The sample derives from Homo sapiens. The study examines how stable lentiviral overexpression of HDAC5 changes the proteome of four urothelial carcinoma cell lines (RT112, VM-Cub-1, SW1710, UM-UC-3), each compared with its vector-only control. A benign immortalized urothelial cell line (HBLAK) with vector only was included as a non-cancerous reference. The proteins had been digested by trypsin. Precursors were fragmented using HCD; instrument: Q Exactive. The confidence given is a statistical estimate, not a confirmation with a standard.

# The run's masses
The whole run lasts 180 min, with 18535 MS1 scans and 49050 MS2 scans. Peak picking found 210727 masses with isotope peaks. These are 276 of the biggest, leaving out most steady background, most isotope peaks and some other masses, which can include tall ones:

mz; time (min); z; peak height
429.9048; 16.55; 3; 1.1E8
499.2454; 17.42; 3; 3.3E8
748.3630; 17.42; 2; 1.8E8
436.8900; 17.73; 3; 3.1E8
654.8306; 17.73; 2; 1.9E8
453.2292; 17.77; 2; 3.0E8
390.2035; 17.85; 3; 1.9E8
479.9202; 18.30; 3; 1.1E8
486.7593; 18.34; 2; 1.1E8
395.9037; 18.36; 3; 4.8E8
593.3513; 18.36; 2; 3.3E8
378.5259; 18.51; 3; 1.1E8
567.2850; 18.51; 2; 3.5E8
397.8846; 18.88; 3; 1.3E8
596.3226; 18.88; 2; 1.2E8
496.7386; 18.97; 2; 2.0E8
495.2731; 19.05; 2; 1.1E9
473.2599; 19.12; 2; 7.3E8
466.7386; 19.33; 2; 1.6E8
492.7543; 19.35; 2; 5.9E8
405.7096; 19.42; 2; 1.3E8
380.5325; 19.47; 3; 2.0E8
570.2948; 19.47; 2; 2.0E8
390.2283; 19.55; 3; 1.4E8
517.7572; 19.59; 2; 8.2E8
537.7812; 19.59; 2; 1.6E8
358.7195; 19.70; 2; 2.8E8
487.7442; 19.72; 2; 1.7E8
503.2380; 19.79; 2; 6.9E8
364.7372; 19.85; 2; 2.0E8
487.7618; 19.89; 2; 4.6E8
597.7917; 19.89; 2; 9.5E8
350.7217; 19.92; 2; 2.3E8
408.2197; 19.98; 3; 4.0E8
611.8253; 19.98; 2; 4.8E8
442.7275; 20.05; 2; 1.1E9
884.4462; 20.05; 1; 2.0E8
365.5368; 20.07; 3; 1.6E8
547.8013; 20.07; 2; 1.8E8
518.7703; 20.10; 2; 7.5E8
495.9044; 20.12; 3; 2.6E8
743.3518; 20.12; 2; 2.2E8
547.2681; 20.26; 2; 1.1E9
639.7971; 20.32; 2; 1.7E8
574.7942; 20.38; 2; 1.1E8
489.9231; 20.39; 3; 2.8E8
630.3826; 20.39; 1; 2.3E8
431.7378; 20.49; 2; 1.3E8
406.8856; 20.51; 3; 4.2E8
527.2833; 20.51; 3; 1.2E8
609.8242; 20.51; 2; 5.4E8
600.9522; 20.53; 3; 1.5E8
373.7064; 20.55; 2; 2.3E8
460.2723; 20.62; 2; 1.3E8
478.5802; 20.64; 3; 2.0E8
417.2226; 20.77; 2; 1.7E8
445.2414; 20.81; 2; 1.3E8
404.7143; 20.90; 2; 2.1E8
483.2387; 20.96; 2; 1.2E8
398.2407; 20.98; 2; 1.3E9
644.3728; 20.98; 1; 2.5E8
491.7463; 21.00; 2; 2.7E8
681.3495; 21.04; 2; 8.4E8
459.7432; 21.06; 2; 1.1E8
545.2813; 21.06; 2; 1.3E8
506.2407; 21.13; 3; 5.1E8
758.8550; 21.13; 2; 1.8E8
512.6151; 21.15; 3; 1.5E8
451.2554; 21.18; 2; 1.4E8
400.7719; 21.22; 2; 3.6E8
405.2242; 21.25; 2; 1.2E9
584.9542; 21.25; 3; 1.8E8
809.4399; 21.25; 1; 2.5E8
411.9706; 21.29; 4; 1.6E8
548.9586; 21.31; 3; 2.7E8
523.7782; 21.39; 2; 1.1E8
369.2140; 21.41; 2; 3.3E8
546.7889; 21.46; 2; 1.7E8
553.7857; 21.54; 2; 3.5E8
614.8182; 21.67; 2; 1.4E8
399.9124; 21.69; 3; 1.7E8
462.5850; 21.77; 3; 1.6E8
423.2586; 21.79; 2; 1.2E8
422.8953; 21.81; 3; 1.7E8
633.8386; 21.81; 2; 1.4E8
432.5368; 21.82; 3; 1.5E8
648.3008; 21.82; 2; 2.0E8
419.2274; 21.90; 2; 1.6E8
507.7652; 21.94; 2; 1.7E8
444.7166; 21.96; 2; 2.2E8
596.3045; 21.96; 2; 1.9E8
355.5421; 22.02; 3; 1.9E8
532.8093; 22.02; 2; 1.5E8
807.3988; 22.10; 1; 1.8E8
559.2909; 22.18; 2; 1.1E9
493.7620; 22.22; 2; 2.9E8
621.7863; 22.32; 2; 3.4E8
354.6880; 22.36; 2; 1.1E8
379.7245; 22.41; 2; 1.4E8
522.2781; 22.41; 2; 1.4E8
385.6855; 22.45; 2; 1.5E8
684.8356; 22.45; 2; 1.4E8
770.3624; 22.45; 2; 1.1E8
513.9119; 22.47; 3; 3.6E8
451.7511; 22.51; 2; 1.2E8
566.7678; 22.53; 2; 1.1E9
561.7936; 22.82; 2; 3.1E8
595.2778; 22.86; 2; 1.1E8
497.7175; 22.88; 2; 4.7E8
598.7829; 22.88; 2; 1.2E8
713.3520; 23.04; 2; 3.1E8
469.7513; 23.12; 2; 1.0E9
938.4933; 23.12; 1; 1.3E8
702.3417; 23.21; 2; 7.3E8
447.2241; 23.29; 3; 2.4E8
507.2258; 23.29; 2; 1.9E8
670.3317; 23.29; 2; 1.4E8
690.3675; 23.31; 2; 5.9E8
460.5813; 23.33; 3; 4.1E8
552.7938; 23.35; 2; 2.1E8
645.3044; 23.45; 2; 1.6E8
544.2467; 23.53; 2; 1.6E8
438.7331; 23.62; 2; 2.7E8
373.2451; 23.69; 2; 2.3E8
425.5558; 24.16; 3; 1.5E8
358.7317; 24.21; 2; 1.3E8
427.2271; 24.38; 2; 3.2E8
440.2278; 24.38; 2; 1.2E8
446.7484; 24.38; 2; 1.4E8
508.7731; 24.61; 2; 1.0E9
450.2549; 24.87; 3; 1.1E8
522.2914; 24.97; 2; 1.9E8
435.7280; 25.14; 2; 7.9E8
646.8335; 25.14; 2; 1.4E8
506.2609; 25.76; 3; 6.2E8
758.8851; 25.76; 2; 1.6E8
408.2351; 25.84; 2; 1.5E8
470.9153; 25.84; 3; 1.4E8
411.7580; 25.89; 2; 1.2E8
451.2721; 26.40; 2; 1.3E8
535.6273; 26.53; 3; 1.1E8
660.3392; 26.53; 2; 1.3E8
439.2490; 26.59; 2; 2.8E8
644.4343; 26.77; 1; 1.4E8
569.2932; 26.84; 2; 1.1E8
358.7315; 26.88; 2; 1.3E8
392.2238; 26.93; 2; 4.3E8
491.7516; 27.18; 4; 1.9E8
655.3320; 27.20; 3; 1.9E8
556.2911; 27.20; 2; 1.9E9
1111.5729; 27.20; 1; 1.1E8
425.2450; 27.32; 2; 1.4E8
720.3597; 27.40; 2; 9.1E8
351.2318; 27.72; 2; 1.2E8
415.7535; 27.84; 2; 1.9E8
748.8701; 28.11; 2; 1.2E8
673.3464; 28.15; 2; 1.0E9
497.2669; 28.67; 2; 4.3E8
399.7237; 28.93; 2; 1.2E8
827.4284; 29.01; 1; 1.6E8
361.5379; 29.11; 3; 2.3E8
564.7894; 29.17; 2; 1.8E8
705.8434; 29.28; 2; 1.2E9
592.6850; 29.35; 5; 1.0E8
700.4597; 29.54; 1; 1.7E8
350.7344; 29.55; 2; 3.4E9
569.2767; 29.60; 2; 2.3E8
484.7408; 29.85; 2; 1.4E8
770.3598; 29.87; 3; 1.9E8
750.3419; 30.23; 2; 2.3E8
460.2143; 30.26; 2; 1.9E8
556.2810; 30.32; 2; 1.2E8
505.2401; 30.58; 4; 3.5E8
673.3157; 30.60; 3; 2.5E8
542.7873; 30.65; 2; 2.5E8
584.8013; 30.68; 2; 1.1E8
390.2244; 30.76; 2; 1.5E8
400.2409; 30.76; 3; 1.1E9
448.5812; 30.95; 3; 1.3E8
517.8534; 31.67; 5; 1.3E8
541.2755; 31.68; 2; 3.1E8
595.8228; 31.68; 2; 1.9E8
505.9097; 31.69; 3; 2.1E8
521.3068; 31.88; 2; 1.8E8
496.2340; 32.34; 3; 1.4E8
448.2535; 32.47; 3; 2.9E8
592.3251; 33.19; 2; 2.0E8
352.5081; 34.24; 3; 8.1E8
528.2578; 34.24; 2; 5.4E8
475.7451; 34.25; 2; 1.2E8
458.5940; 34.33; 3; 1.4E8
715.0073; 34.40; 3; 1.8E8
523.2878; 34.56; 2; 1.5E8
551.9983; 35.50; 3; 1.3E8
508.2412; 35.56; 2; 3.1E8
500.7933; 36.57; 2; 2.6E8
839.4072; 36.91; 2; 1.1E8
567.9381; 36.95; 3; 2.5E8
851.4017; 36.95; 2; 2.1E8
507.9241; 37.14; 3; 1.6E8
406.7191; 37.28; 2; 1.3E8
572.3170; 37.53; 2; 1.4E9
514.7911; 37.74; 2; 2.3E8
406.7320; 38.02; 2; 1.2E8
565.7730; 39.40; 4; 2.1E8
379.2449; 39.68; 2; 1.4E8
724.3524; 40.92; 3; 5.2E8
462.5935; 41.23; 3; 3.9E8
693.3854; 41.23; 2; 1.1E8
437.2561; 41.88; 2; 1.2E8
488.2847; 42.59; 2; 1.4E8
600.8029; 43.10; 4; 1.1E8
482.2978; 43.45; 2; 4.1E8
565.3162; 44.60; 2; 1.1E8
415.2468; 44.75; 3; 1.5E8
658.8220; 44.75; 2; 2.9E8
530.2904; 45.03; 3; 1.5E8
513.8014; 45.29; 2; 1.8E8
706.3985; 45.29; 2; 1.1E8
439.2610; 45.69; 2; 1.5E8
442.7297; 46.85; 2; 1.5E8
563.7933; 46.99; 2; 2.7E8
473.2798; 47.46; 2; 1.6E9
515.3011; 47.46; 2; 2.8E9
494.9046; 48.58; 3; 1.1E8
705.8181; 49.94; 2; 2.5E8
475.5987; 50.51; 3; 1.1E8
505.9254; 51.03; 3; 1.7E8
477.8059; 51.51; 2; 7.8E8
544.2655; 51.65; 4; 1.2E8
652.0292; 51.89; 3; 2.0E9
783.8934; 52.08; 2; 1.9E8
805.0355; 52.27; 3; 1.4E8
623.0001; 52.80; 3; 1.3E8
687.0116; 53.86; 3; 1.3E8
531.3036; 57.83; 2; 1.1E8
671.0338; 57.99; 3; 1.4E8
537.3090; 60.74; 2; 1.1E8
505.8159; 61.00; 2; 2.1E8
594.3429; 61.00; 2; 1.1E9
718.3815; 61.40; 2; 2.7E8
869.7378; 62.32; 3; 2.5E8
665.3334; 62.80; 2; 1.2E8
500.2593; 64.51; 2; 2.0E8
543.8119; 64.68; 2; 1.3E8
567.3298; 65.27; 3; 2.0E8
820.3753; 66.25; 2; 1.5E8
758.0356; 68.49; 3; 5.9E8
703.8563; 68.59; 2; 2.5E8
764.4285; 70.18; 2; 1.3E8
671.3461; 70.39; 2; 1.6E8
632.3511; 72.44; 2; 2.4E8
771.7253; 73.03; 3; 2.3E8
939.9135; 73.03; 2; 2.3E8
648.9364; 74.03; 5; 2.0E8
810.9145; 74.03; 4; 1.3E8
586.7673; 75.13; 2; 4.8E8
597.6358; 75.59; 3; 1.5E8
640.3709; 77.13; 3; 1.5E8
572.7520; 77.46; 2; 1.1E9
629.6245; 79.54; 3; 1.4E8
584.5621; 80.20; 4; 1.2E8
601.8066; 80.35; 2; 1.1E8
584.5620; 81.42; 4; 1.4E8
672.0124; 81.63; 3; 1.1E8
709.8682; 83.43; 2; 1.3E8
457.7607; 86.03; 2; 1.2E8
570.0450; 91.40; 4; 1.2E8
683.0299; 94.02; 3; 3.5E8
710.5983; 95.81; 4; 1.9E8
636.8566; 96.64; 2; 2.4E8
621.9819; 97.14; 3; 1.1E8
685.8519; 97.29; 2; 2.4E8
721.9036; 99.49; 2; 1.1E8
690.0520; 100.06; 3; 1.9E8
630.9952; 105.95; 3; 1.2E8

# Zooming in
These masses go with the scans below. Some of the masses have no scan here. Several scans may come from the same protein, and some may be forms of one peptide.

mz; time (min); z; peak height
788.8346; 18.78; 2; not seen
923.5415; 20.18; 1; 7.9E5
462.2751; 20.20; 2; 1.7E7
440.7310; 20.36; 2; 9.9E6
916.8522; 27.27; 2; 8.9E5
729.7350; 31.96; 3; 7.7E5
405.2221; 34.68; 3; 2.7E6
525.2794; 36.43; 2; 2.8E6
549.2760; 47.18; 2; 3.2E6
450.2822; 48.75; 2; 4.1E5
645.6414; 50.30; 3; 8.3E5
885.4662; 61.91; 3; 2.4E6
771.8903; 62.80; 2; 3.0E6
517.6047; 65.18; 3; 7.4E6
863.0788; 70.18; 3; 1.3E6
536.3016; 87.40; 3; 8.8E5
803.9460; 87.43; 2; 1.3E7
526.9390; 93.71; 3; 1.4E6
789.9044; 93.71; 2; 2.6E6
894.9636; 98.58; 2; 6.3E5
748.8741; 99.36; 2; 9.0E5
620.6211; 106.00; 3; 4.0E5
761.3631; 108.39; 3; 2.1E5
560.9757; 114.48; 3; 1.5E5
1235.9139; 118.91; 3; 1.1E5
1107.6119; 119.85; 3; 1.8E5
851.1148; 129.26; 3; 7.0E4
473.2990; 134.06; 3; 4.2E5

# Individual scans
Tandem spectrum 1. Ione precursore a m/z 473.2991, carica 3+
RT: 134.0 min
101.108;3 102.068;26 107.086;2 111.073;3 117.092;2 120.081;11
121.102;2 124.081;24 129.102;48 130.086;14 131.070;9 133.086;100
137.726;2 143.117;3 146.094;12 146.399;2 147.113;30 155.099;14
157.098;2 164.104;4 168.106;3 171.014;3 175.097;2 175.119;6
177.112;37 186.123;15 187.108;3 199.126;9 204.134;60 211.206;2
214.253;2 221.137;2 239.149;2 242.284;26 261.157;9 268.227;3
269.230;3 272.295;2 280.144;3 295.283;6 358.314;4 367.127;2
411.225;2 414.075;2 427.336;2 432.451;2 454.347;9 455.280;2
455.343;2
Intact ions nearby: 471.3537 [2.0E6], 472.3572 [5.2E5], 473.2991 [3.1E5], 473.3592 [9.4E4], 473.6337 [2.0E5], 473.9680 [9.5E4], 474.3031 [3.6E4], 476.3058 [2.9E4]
Ions assigned: none made
ID: unassigned

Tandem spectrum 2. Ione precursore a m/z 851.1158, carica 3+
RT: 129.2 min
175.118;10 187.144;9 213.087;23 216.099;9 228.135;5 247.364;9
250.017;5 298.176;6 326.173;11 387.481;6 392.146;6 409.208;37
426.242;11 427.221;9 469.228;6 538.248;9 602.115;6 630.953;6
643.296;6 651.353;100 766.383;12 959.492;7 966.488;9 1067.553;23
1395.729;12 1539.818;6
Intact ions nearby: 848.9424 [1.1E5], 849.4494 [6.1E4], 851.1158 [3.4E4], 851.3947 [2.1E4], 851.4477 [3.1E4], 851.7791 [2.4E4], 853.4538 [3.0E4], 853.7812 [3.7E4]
Ions assigned: 175.118 -> y1, 213.087 -> b2, 216.099 -> int. SQ, 298.176 -> a3, 326.173 -> b3, 409.208 -> b4-H2O, 426.242 -> y4, 427.221 -> b4, 538.248 -> b5-H2O, 643.296 -> b6, 651.353 -> y6, 766.383 -> y7, 966.488 -> y9, 1067.553 -> y10, 1395.729 -> y13
ID: (-17.03)-QTITESSSLLLSQLTSLDPQGPPR [0.90]
Source protein: Integrator complex subunit 1 (INTS1, Q8N201)

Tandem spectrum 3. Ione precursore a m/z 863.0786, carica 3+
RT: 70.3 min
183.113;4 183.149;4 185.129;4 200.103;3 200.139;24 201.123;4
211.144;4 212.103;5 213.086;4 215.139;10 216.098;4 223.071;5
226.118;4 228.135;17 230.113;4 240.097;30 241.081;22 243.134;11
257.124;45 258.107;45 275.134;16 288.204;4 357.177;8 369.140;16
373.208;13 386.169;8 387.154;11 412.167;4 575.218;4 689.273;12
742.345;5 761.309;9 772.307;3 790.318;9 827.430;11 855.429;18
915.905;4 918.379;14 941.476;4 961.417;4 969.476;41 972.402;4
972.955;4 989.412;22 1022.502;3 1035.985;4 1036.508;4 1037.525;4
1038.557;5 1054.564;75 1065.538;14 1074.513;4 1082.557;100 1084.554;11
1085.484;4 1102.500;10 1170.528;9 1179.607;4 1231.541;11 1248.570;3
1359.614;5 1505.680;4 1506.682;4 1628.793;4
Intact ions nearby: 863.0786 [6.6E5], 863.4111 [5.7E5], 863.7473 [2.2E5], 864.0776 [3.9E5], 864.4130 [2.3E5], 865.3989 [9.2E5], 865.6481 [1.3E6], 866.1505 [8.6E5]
Ions assigned: 183.149 -> int. LP-CO, 185.129 -> int. AL, 200.103 -> int. QA, 200.139 -> a2, 211.144 -> int. LP, 212.103 -> int. TQ-H2O, 215.139 -> int. LE-CO, 216.098 -> int. NT, 228.135 -> b2, 230.113 -> int. TQ, 243.134 -> int. LE, 257.124 -> y2-H2O, 258.107 -> y2-NH3, 275.134 -> y2, 357.177 -> b3, 386.169 -> y3-H2O, 387.154 -> y3-NH3, 412.167 -> int. PPGC(+57.02), 689.273 -> int. PPGC(+57.02)YN, 827.430 -> a7, 855.429 -> b7, 941.476 -> a8, 969.476 -> b8, 1035.985 -> b18++, 1054.564 -> a9, 1065.538 -> b9-NH3, 1082.557 -> b9, 1179.607 -> b10, 1505.680 -> y13, 1506.682 -> y13 M+1
ID: NLENIRDNLPPGC(+57.02)YNTQALEQQ [0.90]
Source protein: Laminin subunit gamma-2 (LAMC2, Q13753)

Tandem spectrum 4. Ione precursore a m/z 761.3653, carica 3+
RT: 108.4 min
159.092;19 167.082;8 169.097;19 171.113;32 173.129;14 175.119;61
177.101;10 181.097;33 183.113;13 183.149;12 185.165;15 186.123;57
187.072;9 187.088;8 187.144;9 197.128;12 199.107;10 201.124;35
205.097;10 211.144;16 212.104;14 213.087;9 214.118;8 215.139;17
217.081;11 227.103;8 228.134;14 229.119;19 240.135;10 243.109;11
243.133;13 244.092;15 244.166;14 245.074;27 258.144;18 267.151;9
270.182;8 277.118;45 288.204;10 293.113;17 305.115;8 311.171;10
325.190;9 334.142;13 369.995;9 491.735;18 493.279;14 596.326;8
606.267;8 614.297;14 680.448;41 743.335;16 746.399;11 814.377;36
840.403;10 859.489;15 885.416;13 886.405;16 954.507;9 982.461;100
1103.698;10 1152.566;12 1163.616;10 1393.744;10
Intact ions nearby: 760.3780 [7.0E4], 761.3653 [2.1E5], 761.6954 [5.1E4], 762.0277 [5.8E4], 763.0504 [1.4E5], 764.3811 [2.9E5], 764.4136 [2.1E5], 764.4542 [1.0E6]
Ions assigned: 171.113 -> b2, 175.119 -> y1, 240.135 -> int. PAA, 243.133 -> y3++, 491.735 -> y8++, 614.297 -> y4, 743.335 -> y5, 814.377 -> y6, 885.416 -> y7, 982.461 -> y8, 1152.566 -> y10
ID: GINDC(+57.02)DLTQLGIPAAEEYFR [0.90]
Source protein: Acyl-CoA dehydrogenase family member 10 (ACAD10, Q6JQN1)

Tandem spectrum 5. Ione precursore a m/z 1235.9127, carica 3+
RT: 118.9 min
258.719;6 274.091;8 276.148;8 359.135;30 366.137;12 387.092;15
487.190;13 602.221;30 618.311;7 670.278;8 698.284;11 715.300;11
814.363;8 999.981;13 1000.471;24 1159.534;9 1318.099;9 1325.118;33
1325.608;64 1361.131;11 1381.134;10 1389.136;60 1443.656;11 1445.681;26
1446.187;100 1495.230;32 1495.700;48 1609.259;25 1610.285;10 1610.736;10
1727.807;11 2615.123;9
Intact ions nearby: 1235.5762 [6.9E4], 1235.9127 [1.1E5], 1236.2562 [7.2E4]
Ions assigned: 359.135 -> b3, 487.190 -> b4, 602.221 -> b5, 698.284 -> b6-NH3, 715.300 -> b6, 814.363 -> b7, 999.981 -> y18++, 1325.118 -> y23++, 1325.608 -> y23++ M+1, 1389.136 -> y25++, 1445.681 -> y26++, 1446.187 -> y26++ M+1, 1495.230 -> y27++, 1609.259 -> y29++, 1727.807 -> y16
ID: DGWQDIVIGAPQYFDRDGEVGGAVYVYMNQQGR selected as M+2 [0.75]; DGWQDIVIGAPQYFDRDGEVGGAVYVYMN(+0.98)QQGR selected as M+1 [0.10]
Source protein: Integrin alpha-6 (ITGA6, P23229)

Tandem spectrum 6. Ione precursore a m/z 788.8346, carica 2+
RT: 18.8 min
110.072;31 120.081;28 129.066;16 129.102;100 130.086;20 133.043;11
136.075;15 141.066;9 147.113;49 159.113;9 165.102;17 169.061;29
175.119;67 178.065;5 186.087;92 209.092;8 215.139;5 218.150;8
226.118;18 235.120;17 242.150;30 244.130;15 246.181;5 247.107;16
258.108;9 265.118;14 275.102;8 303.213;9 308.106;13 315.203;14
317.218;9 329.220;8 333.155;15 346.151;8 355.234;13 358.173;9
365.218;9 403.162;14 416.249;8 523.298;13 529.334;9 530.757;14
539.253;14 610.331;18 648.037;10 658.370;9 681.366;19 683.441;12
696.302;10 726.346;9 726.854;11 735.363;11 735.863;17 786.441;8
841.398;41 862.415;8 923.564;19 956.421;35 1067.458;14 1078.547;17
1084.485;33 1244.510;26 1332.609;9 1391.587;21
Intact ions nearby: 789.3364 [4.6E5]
Ions assigned: 120.081 -> imm F, 133.043 -> imm C(cam), 136.075 -> imm Y, 169.061 -> b2-NH3, 175.119 -> y1, 186.087 -> b2, 303.213 -> y2, 308.106 -> int. FC(+57.02), 333.155 -> b3, 523.298 -> y4, 610.331 -> y5, 681.366 -> y6, 696.302 -> y11++, 841.398 -> y7, 956.421 -> y8, 1067.458 -> y9-NH3, 1084.485 -> y9, 1244.510 -> y10, 1391.587 -> y11
ID: GQFC(+57.02)QDC(+57.02)ASGYKR [0.99]
Source protein: Laminin subunit gamma-2 (LAMC2, Q13753)

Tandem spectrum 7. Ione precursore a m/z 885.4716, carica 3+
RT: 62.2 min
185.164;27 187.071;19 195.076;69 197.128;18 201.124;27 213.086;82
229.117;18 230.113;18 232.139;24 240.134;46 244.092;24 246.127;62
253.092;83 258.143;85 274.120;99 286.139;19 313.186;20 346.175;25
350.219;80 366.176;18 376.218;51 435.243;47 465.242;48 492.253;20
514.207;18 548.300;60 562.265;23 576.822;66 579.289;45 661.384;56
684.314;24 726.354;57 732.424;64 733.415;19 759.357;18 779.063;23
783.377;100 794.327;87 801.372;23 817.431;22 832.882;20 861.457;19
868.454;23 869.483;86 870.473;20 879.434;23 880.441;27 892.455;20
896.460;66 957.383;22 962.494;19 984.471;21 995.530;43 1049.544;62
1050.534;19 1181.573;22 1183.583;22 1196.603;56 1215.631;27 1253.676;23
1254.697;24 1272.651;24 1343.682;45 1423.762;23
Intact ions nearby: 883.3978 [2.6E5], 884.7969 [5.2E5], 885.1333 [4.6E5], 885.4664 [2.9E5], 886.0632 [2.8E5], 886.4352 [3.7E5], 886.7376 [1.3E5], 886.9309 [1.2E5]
Ions assigned: none made
ID: unknown

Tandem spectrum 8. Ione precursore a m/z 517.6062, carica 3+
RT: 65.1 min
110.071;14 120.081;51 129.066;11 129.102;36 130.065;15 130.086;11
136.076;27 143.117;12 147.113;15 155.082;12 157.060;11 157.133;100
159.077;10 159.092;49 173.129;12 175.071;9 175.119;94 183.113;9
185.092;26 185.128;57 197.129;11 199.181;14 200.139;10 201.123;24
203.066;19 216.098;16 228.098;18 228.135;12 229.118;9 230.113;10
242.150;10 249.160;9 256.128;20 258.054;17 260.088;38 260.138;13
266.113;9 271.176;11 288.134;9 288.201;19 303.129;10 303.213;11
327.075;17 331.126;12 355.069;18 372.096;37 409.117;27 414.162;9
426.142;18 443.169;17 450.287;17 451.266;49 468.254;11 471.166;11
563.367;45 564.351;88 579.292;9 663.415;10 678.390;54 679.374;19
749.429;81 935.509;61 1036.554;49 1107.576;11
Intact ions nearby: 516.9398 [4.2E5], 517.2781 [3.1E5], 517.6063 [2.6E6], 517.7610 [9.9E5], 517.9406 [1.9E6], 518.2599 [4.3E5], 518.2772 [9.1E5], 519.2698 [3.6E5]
Ions assigned: 120.081 -> imm F, 129.066 -> int. GA, 157.133 -> a2, 159.077 -> int. AS, 159.092 -> imm W, 175.071 -> int. SD-CO, 175.119 -> y1, 185.128 -> b2, 201.123 -> int. DI-CO, 203.066 -> int. SD, 229.118 -> int. DI, 230.113 -> int. GAT, 260.088 -> int. SDG, 260.138 -> int. TW-CO, 288.134 -> int. TW, 303.213 -> y2, 331.126 -> int. ASDG, 450.287 -> y3, 468.254 -> y7++, 563.367 -> y4, 678.390 -> y5, 749.429 -> y6, 935.509 -> y7, 1036.554 -> y8
ID: LASDGATWADIFKR [0.99]
Source protein: Putative phospholipase B-like 2 (PLBD2, Q8NHP8)

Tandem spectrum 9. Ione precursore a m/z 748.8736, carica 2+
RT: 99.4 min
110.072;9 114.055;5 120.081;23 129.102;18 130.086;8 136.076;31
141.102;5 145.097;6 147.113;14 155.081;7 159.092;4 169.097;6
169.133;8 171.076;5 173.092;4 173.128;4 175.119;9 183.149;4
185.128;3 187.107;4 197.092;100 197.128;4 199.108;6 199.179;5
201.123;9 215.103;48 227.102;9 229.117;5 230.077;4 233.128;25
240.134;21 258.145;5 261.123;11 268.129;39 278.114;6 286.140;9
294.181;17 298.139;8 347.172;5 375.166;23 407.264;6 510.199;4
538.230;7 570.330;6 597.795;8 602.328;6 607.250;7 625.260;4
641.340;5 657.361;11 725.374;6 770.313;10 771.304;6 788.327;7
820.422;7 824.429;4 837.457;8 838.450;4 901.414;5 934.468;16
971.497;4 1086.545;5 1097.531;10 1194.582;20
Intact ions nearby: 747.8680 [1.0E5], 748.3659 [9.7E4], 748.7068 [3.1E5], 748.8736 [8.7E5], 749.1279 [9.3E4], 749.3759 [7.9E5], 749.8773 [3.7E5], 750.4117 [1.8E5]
Ions assigned: 110.072 -> imm H, 120.081 -> imm F, 175.119 -> y1, 199.108 -> a2, 227.102 -> b2, 298.139 -> b3, 725.374 -> y6, 824.429 -> y7, 971.497 -> y8, 1086.545 -> y9
ID: PEALDFVGVHQER [0.60]
Source protein: Nucleoporin NUP188 (NUP188, Q5SRE5), if the peptide is right

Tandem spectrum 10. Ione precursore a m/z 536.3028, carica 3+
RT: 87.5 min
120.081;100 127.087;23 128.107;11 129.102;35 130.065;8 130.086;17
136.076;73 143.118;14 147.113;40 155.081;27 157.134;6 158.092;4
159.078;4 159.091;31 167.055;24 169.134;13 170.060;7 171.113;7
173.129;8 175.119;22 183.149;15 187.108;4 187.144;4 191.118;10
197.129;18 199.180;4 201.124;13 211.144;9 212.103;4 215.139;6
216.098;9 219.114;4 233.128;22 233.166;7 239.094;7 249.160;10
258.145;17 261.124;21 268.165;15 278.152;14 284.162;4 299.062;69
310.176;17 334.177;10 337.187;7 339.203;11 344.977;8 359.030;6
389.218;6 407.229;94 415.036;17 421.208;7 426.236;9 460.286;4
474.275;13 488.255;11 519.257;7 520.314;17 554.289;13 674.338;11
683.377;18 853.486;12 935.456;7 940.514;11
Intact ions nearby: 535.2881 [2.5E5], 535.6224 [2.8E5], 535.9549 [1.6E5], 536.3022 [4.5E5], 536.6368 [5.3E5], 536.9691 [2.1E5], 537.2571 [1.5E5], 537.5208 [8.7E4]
Ions assigned: 127.087 -> a2, 129.102 -> y1-H2O, 130.086 -> y1-NH3, 136.076 -> imm Y, 147.113 -> y1, 155.081 -> b2, 258.145 -> int. ISG, 268.165 -> b3, 310.176 -> y2, 334.177 -> int. GLY, 339.203 -> b4, 389.218 -> y3-H2O, 407.229 -> y3, 421.208 -> int. SGLY, 426.236 -> b5, 520.314 -> y4, 554.289 -> b6, 683.377 -> y5, 853.486 -> y7, 940.514 -> y8
ID: GPLASQISGLYLPYK [0.90]
Source protein: 5'-nucleotidase (NT5E, P21589)

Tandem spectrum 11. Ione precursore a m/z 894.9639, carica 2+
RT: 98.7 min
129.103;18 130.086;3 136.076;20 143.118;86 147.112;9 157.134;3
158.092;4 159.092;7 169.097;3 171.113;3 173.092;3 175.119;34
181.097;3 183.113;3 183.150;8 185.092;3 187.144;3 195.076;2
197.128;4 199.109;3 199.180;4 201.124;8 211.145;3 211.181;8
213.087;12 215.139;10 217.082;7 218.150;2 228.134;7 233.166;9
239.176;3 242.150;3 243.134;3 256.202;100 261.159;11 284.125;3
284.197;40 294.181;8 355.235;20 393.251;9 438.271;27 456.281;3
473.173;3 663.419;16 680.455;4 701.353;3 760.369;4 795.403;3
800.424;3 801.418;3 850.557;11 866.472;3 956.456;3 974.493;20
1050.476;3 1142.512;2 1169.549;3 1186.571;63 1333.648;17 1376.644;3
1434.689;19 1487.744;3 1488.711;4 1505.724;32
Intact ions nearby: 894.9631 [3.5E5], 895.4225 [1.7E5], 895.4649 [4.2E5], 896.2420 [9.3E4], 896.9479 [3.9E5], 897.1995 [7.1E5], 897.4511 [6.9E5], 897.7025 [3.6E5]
Ions assigned: 136.076 -> imm Y, 143.118 -> a1, 158.092 -> y1-NH3, 171.113 -> b1, 173.092 -> int. AT, 175.119 -> y1, 185.092 -> int. PD-CO, 187.144 -> int. TL-CO, 197.128 -> int. TL-H2O, 213.087 -> int. PD, 215.139 -> int. TL, 217.082 -> int. DT, 256.202 -> a2, 284.197 -> b2, 355.235 -> b3, 438.271 -> b4-H2O, 456.281 -> b4, 760.369 -> y6, 974.493 -> y8, 1169.549 -> y10-NH3, 1186.571 -> y10, 1333.648 -> y11, 1434.689 -> y12, 1488.711 -> y13-NH3, 1505.724 -> y13
ID: (+57.02)-LIATFPDTLTYSAYR [0.85]
Source protein: Integrin alpha-6 (ITGA6, P23229)

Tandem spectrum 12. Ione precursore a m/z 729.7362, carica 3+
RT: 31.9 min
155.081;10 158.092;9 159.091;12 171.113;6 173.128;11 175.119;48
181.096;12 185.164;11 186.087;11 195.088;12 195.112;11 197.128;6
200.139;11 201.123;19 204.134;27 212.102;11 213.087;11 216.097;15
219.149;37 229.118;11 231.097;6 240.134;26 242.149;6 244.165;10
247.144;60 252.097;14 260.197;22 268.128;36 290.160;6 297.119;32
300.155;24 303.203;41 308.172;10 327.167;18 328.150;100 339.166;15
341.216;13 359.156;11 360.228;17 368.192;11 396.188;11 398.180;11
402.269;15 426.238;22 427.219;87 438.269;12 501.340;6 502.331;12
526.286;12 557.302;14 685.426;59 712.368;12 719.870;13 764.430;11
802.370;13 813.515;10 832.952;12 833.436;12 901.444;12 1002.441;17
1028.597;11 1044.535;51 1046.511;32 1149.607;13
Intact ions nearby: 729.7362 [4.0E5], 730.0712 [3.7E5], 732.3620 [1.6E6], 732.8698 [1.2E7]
Ions assigned: 216.097 -> int. GSA, 219.149 -> a2, 244.165 -> y4++, 247.144 -> b2, 260.197 -> y2, 327.167 -> int. PTQ, 341.216 -> int. QVL, 360.228 -> b3, 685.426 -> y6, 764.430 -> y15++, 813.515 -> y7, 832.952 -> y16++, 1028.597 -> y9, 1046.511 -> b10
ID: VFIYHGSANGINTKPTQVLK [0.99]
Source protein: Integrin alpha-6 (ITGA6, P23229)

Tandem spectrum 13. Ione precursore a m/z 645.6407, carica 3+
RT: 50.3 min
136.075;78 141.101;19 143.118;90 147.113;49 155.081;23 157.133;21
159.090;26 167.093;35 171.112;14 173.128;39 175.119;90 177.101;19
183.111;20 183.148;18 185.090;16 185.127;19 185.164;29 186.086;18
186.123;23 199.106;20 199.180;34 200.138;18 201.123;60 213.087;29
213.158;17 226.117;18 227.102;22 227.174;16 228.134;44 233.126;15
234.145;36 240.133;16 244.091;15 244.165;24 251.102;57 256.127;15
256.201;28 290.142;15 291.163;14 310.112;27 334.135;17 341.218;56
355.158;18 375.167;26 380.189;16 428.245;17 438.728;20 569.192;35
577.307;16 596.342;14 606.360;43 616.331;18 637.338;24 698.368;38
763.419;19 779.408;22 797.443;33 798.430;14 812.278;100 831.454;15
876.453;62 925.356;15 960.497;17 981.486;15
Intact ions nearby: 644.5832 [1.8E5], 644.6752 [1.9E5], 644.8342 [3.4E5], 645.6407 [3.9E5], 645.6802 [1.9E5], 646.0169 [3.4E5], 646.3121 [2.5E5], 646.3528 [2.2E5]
Ions assigned: 136.075 -> imm Y, 147.113 -> y1, 167.093 -> a1, 234.145 -> y2, 310.112 -> b2, 569.192 -> b5, 698.368 -> y6, 797.443 -> y7, 812.278 -> b7, 925.356 -> b8
ID: (+57.02)-HDSGDQDINVVSTYISK [0.70]; H(+57.02)DSGDQDINVVSTYISK [0.05]
Source protein: 5'-nucleotidase (NT5E, P21589), if the peptide is right

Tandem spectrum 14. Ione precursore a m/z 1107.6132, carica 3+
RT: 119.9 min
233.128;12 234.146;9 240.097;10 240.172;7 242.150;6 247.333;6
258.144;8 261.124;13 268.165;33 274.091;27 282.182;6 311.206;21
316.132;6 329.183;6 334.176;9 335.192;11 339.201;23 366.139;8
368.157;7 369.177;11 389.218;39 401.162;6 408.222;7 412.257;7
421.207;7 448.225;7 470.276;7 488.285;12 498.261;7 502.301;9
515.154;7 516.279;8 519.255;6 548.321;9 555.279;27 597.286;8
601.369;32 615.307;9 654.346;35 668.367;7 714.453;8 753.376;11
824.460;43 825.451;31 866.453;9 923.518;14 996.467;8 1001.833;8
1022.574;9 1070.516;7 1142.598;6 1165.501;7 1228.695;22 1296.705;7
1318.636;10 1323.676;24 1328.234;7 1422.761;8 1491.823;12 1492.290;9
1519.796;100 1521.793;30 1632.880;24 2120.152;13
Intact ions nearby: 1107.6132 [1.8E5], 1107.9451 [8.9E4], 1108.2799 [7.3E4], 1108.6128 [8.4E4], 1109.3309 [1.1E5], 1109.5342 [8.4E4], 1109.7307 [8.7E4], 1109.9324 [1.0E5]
Ions assigned: 233.128 -> int. PY-CO, 234.146 -> y2, 240.172 -> a3, 242.150 -> int. QI, 258.144 -> int. ISG, 261.124 -> int. PY, 268.165 -> b3, 282.182 -> int. PLA, 311.206 -> a4, 329.183 -> int. SQI, 334.176 -> int. GLY, 335.192 -> y3, 339.201 -> b4, 369.177 -> int. PVGD, 389.218 -> int. PYK, 408.222 -> b5-H2O, 421.207 -> int. SGLY, 488.285 -> int. PYKV, 498.261 -> y4, 502.301 -> int. LPYK, 555.279 -> y5, 597.286 -> int. PVGDEV, 601.369 -> int. PYKVL, 654.346 -> y6, 824.460 -> y8, 923.518 -> y9, 1022.574 -> y10, 1323.676 -> y13, 1422.761 -> y14, 1519.796 -> y15, 1632.880 -> y16, 2120.152 -> y20
ID: GPLASQISGLYLPYKVLPVGDEVVGIVGYTSK selected as M+1 [0.80]; GPLASQ(+0.98)ISGLYLPYKVLPVGDEVVGIVGYTSK [0.10]
Source protein: 5'-nucleotidase (NT5E, P21589)

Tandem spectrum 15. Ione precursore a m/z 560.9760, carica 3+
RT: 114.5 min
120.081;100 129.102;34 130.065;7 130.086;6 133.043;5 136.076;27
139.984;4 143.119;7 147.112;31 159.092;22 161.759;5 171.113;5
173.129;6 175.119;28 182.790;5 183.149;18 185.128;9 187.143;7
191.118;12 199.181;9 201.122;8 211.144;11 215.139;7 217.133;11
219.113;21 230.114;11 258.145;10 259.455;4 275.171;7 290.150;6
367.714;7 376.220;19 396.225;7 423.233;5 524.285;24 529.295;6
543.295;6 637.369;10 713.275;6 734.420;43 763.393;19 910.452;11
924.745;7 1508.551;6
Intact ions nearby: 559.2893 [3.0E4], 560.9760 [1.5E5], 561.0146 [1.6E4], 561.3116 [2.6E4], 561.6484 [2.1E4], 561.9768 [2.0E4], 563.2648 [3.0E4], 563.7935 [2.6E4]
Ions assigned: 120.081 -> imm F, 143.119 -> int. AV-CO, 159.092 -> imm W, 171.113 -> int. AV, 173.129 -> int. VT-CO, 175.119 -> y1, 183.149 -> int. PL-CO, 185.128 -> int. AL, 187.143 -> int. LT-CO, 191.118 -> a2, 201.122 -> int. VT, 211.144 -> int. PL, 215.139 -> int. LT, 219.113 -> b2, 258.145 -> int. SAV, 290.150 -> b3, 367.714 -> y6++, 423.233 -> y3, 524.285 -> y4, 637.369 -> y5, 734.420 -> y6
ID: AFALWSAVTPLTFTR [0.99]
Source protein: Matrix metalloproteinase-9 (MMP9, P14780)

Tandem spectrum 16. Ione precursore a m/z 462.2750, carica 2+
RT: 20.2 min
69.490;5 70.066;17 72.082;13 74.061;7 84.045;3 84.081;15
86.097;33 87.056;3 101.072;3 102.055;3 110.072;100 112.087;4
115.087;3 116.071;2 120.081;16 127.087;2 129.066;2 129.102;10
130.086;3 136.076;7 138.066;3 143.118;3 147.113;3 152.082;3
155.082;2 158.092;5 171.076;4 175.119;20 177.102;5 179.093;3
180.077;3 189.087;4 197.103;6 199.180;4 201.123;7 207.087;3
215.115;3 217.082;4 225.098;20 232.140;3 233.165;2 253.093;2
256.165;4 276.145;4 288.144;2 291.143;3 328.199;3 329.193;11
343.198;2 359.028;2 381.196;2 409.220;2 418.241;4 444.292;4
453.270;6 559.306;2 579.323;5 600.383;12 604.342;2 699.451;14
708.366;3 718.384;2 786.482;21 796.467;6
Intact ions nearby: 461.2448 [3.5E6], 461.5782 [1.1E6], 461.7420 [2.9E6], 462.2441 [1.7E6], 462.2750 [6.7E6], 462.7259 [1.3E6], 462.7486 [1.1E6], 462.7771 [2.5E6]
Ions assigned: 72.082 -> imm V, 86.097 -> imm L/I, 110.072 -> imm H, 112.087 -> imm R-NH3, 158.092 -> y1-NH3, 175.119 -> y1, 197.103 -> a2, 207.087 -> b2-H2O, 215.115 -> y2-NH3, 225.098 -> b2, 232.140 -> y2, 256.165 -> int. VGV, 328.199 -> y3-NH3, 343.198 -> int. SVGV, 444.292 -> y4, 453.270 -> p-H2O++, 579.323 -> b6, 600.383 -> y6, 699.451 -> y7, 786.482 -> y8
ID: HSVGVVIGR [0.99]
Source protein: Far upstream element-binding protein 2 (KHSRP, Q92945)

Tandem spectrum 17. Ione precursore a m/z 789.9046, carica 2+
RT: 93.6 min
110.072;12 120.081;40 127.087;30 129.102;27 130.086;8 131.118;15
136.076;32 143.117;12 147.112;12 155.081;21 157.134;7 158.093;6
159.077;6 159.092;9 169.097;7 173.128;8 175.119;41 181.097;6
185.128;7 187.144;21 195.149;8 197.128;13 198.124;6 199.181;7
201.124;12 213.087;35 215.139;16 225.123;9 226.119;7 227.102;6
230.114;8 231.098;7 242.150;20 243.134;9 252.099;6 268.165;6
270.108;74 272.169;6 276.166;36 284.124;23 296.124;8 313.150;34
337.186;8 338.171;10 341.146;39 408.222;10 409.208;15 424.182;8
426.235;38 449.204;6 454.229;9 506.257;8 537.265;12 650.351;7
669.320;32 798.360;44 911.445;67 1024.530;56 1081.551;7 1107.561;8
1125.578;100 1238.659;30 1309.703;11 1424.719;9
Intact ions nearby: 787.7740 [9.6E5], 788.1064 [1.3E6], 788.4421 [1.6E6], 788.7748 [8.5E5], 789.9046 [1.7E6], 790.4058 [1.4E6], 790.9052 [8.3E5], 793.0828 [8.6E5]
Ions assigned: 127.087 -> a2, 136.076 -> imm Y, 155.081 -> b2, 157.134 -> int. AL-CO, 158.093 -> y1-NH3, 175.119 -> y1, 185.128 -> int. AL, 187.144 -> int. LT-CO, 197.128 -> int. LT-H2O, 213.087 -> int. PD, 215.139 -> int. LT, 225.123 -> int. LE-H2O, 231.098 -> int. TE, 243.134 -> int. LE, 252.099 -> b3-H2O, 270.108 -> b3, 276.166 -> y2, 284.124 -> int. PDA, 313.150 -> a4, 341.146 -> b4, 426.235 -> a5, 454.229 -> b5, 506.257 -> y4, 537.265 -> b6-H2O, 650.351 -> b7-H2O, 669.320 -> y5, 798.360 -> y6, 911.445 -> y7, 1024.530 -> y8, 1107.561 -> y9-H2O, 1125.578 -> y9, 1238.659 -> y10, 1309.703 -> y11, 1424.719 -> y12
ID: GPDALTLLEYTETR [0.99]
Source protein: CDK5 regulatory subunit-associated protein 3 (CDK5RAP3, Q96JB5)

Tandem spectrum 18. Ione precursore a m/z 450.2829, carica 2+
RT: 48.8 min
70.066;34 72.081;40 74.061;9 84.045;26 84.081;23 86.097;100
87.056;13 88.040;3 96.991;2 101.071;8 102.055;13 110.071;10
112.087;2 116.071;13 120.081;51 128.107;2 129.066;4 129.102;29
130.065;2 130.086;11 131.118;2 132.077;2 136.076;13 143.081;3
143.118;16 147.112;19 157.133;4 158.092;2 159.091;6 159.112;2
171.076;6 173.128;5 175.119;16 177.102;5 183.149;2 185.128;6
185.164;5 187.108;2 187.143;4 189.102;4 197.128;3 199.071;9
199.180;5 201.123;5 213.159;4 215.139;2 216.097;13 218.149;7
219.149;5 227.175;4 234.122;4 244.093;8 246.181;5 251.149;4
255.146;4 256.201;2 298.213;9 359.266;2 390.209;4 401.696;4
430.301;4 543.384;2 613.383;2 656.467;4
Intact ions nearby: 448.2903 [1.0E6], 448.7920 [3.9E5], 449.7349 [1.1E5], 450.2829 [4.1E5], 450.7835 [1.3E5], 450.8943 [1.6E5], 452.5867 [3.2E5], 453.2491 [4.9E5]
Ions assigned: 72.081 -> imm V, 84.045 -> imm E-H2O, 84.081 -> imm K-NH3, 86.097 -> imm L/I, 87.056 -> a1, 102.055 -> imm E, 129.102 -> y1-H2O, 130.086 -> y1-NH3, 147.112 -> y1, 216.097 -> a2, 244.093 -> b2, 246.181 -> y2, 298.213 -> int. LLA, 359.266 -> y3, 430.301 -> y4, 543.384 -> y5, 656.467 -> y6
ID: (+57.02)-GELLALVK [0.70]
Source protein: CDK5 regulatory subunit-associated protein 3 (CDK5RAP3, Q96JB5), if the peptide is right

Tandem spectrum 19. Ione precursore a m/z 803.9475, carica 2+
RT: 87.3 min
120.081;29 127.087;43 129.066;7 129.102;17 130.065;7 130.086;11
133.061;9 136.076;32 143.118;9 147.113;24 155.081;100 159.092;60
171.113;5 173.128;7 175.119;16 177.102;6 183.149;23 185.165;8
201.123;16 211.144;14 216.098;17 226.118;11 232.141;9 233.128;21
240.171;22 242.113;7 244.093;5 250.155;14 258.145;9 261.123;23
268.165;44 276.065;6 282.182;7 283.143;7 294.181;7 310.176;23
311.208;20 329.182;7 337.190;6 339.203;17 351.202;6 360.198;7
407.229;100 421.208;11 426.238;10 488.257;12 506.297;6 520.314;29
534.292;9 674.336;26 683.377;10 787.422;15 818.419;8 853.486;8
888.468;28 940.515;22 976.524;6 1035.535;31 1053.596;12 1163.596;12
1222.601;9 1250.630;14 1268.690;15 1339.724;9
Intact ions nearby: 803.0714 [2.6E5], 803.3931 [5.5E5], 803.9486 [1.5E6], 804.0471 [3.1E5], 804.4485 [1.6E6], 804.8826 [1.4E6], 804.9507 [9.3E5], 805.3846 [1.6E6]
Same neutral mass as scan 10, in a different charge state and at about the same time. Recurring here: that scan's b5, y1, y2, y3, y4, y5, y7 and y8.
Ions assigned: 127.087 -> a2, 129.102 -> y1-H2O, 130.086 -> y1-NH3, 136.076 -> imm Y, 143.118 -> int. GL-CO, 147.113 -> y1, 155.081 -> b2, 171.113 -> int. GL, 173.128 -> int. IS-CO, 183.149 -> int. PL-CO, 201.123 -> int. IS, 211.144 -> int. PL, 216.098 -> int. SQ, 233.128 -> int. PY-CO, 240.171 -> a3, 250.155 -> b3-H2O, 258.145 -> int. ISG, 261.123 -> int. PY, 268.165 -> b3, 282.182 -> int. PLA, 310.176 -> y2, 311.208 -> a4, 329.182 -> int. SQI, 339.203 -> b4, 407.229 -> y3, 421.208 -> int. SGLY, 426.238 -> b5, 520.314 -> y4, 683.377 -> y5, 853.486 -> y7, 940.515 -> y8, 1053.596 -> y9, 1268.690 -> y11, 1339.724 -> y12
ID: GPLASQISGLYLPYK [0.99]
Source protein: 5'-nucleotidase (NT5E, P21589)
Probable second peptide in the scan: GDWSQFTLWQQGR/2 at m/z 804.88, with 175.119 -> y1, 232.141 -> y2, 360.198 -> y3, 488.257 -> y4, 674.336 -> y5, 787.422 -> y6, 888.468 -> y7, 1035.535 -> y8, 1163.596 -> y9, 1250.630 -> y10

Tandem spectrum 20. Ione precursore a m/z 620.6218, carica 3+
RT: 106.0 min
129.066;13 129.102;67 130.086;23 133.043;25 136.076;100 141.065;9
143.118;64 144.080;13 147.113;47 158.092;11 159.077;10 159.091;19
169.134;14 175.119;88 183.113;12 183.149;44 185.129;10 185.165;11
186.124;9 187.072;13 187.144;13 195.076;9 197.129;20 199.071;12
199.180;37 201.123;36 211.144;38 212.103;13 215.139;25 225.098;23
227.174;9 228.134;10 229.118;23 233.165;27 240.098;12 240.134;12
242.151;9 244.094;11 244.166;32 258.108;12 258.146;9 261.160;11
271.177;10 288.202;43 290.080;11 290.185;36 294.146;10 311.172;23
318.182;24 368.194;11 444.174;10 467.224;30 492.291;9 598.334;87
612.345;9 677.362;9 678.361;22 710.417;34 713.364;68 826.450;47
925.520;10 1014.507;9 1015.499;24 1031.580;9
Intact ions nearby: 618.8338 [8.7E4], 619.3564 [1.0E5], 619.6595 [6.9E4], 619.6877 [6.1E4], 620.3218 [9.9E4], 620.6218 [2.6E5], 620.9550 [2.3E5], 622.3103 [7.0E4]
Ions assigned: 133.043 -> imm C(cam), 136.076 -> imm Y, 158.092 -> y1-NH3, 159.077 -> a2, 175.119 -> y1, 187.072 -> b2, 271.177 -> y2-NH3, 288.202 -> y2, 444.174 -> b4, 598.334 -> y4, 713.364 -> y5, 826.450 -> y6, 925.520 -> y7
ID: ADEQTTC(+57.02)EVLDYFLR [0.99]
Source protein: Integrator complex subunit 1 (INTS1, Q8N201)

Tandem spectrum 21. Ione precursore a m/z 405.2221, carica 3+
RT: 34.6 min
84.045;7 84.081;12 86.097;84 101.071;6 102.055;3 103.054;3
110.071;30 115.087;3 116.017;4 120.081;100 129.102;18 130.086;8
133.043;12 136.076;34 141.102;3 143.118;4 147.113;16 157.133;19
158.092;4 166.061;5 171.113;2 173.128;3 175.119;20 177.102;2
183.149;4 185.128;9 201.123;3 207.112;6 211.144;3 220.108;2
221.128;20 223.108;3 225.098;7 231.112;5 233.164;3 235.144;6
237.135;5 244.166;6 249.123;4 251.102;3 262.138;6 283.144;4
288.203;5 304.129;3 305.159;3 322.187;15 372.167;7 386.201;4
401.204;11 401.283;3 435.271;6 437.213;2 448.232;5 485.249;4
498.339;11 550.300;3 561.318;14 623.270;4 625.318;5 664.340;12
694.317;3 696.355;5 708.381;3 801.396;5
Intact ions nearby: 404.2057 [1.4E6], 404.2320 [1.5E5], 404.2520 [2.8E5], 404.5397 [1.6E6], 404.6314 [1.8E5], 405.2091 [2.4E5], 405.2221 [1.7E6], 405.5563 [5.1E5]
Ions assigned: 86.097 -> imm L/I, 110.071 -> imm H, 120.081 -> imm F, 133.043 -> imm C(cam), 157.133 -> int. LA-CO, 158.092 -> y1-NH3, 175.119 -> y1, 183.149 -> int. PL-CO, 185.128 -> int. LA, 211.144 -> int. PL, 225.098 -> b2, 288.203 -> y2, 372.167 -> b3, 401.283 -> y3, 485.249 -> b4, 498.339 -> y4
ID: SHFLAC(+57.02)PLLR [0.99]
Source protein: Integrator complex subunit 1 (INTS1, Q8N201)

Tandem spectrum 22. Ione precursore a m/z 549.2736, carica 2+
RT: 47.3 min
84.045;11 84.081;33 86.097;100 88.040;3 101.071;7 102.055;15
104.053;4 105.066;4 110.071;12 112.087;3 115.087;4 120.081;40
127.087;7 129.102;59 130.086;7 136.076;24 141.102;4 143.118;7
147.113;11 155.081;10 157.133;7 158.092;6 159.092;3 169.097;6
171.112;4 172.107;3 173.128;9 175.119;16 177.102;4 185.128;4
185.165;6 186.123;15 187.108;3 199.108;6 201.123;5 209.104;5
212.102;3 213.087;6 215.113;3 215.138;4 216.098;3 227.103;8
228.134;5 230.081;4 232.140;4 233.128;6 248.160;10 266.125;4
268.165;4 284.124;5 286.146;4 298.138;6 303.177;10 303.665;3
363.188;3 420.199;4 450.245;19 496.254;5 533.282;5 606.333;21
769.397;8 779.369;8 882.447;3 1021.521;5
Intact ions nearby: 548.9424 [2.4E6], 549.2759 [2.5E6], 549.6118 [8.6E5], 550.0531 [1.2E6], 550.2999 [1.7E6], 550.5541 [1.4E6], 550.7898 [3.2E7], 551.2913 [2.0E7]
Ions assigned: 84.045 -> imm Q-NH3, 86.097 -> imm L/I, 88.040 -> imm D, 101.071 -> imm Q, 112.087 -> imm R-NH3, 120.081 -> imm F, 158.092 -> y1-NH3, 175.119 -> y1, 216.098 -> b2, 450.245 -> y3, 882.447 -> y7
ID: SQGLFDQFR [0.85]
Source protein: Biorientation of chromosomes in cell division protein 1-like 1 (BOD1L1, Q8NFC6)

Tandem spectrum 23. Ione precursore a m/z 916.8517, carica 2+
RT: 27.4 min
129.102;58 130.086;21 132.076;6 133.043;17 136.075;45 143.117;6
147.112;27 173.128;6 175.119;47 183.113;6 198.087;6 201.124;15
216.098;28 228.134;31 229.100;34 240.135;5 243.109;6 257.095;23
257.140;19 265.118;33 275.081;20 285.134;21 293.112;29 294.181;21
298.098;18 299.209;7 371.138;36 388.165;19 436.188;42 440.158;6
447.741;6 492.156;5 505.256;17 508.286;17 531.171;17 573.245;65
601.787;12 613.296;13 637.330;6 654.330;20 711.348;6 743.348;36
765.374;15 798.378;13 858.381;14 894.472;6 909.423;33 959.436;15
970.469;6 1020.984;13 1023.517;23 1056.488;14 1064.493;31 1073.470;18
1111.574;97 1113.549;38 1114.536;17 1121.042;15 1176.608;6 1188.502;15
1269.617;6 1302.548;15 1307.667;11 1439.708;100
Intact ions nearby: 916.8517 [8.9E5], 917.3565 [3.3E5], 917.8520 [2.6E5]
Ions assigned: 129.102 -> y1-H2O, 130.086 -> y1-NH3, 133.043 -> imm C(cam), 147.112 -> y1, 229.100 -> a2, 257.095 -> b2, 371.138 -> b3, 388.165 -> int. LNC(+57.02), 436.188 -> y3, 531.171 -> b4, 573.245 -> y4, 743.348 -> y6, 858.381 -> y7, 959.436 -> y8, 1073.470 -> y9, 1188.502 -> y10, 1302.548 -> y11
ID: C(+39.99)LNC(+57.02)NDNTDGIHC(+57.02)EK [0.75]
Source protein: Laminin subunit gamma-2 (LAMC2, Q13753), if the peptide is right

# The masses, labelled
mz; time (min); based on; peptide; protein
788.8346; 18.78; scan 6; GQFC(+57.02)QDC(+57.02)ASGYKR; LAMC2
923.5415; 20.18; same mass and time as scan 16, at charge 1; HSVGVVIGR; KHSRP
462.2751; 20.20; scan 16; HSVGVVIGR; KHSRP
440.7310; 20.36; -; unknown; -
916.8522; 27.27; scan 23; C(+39.99)LNC(+57.02)NDNTDGIHC(+57.02)EK (uncertain); LAMC2, if the peptide is right
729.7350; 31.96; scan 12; VFIYHGSANGINTKPTQVLK; ITGA6
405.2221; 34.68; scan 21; SHFLAC(+57.02)PLLR; INTS1
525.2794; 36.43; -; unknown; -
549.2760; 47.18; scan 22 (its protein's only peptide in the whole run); SQGLFDQFR; BOD1L1 (rests on one peptide)
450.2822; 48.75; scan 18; (+57.02)-GELLALVK (uncertain); CDK5RAP3, if the peptide is right
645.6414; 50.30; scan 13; (+57.02)-HDSGDQDINVVSTYISK (uncertain); NT5E, if the peptide is right
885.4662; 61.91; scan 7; unknown; -
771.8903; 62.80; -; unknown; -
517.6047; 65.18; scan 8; LASDGATWADIFKR; PLBD2
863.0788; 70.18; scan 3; NLENIRDNLPPGC(+57.02)YNTQALEQQ; LAMC2
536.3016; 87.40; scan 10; GPLASQISGLYLPYK; NT5E
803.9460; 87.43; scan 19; GPLASQISGLYLPYK; NT5E
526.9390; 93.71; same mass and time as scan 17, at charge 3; GPDALTLLEYTETR; CDK5RAP3
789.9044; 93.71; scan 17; GPDALTLLEYTETR; CDK5RAP3
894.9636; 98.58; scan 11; (+57.02)-LIATFPDTLTYSAYR; ITGA6
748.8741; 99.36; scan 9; PEALDFVGVHQER (uncertain); NUP188, if the peptide is right
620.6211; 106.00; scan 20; ADEQTTC(+57.02)EVLDYFLR; INTS1
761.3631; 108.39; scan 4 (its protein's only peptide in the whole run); GINDC(+57.02)DLTQLGIPAAEEYFR; ACAD10 (rests on one peptide)
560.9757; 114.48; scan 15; AFALWSAVTPLTFTR; MMP9
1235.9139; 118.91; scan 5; DGWQDIVIGAPQYFDRDGEVGGAVYVYMNQQGR selected as M+2 (uncertain); ITGA6
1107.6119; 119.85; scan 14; GPLASQISGLYLPYKVLPVGDEVVGIVGYTSK selected as M+1 (uncertain); NT5E
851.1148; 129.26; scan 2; (-17.03)-QTITESSSLLLSQLTSLDPQGPPR; INTS1
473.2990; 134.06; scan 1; unknown; -

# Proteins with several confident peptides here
- Scans 2, 20 and 21: 3 peptides of Integrator complex subunit 1 (INTS1, Q8N201). These scans cover residues 820-843, 963-977 and 1428-1437 of its 2190 residues.
- Scans 3 and 6: 2 peptides of Laminin subunit gamma-2 (LAMC2, Q13753). These scans cover residues 390-402 and 1172-1193 of its 1193 residues. Scan 23 may belong here too.
- Scans 5, 11 and 12: 3 peptides of Integrin alpha-6 (ITGA6, P23229). These scans cover residues 367-399, 446-465 and 739-753 of its 1130 residues.
- Scans 10, 14 and 19: 2 peptides of 5'-nucleotidase (NT5E, P21589). These scans cover residues 148-179 of its 574 residues. Scan 13 may belong here too.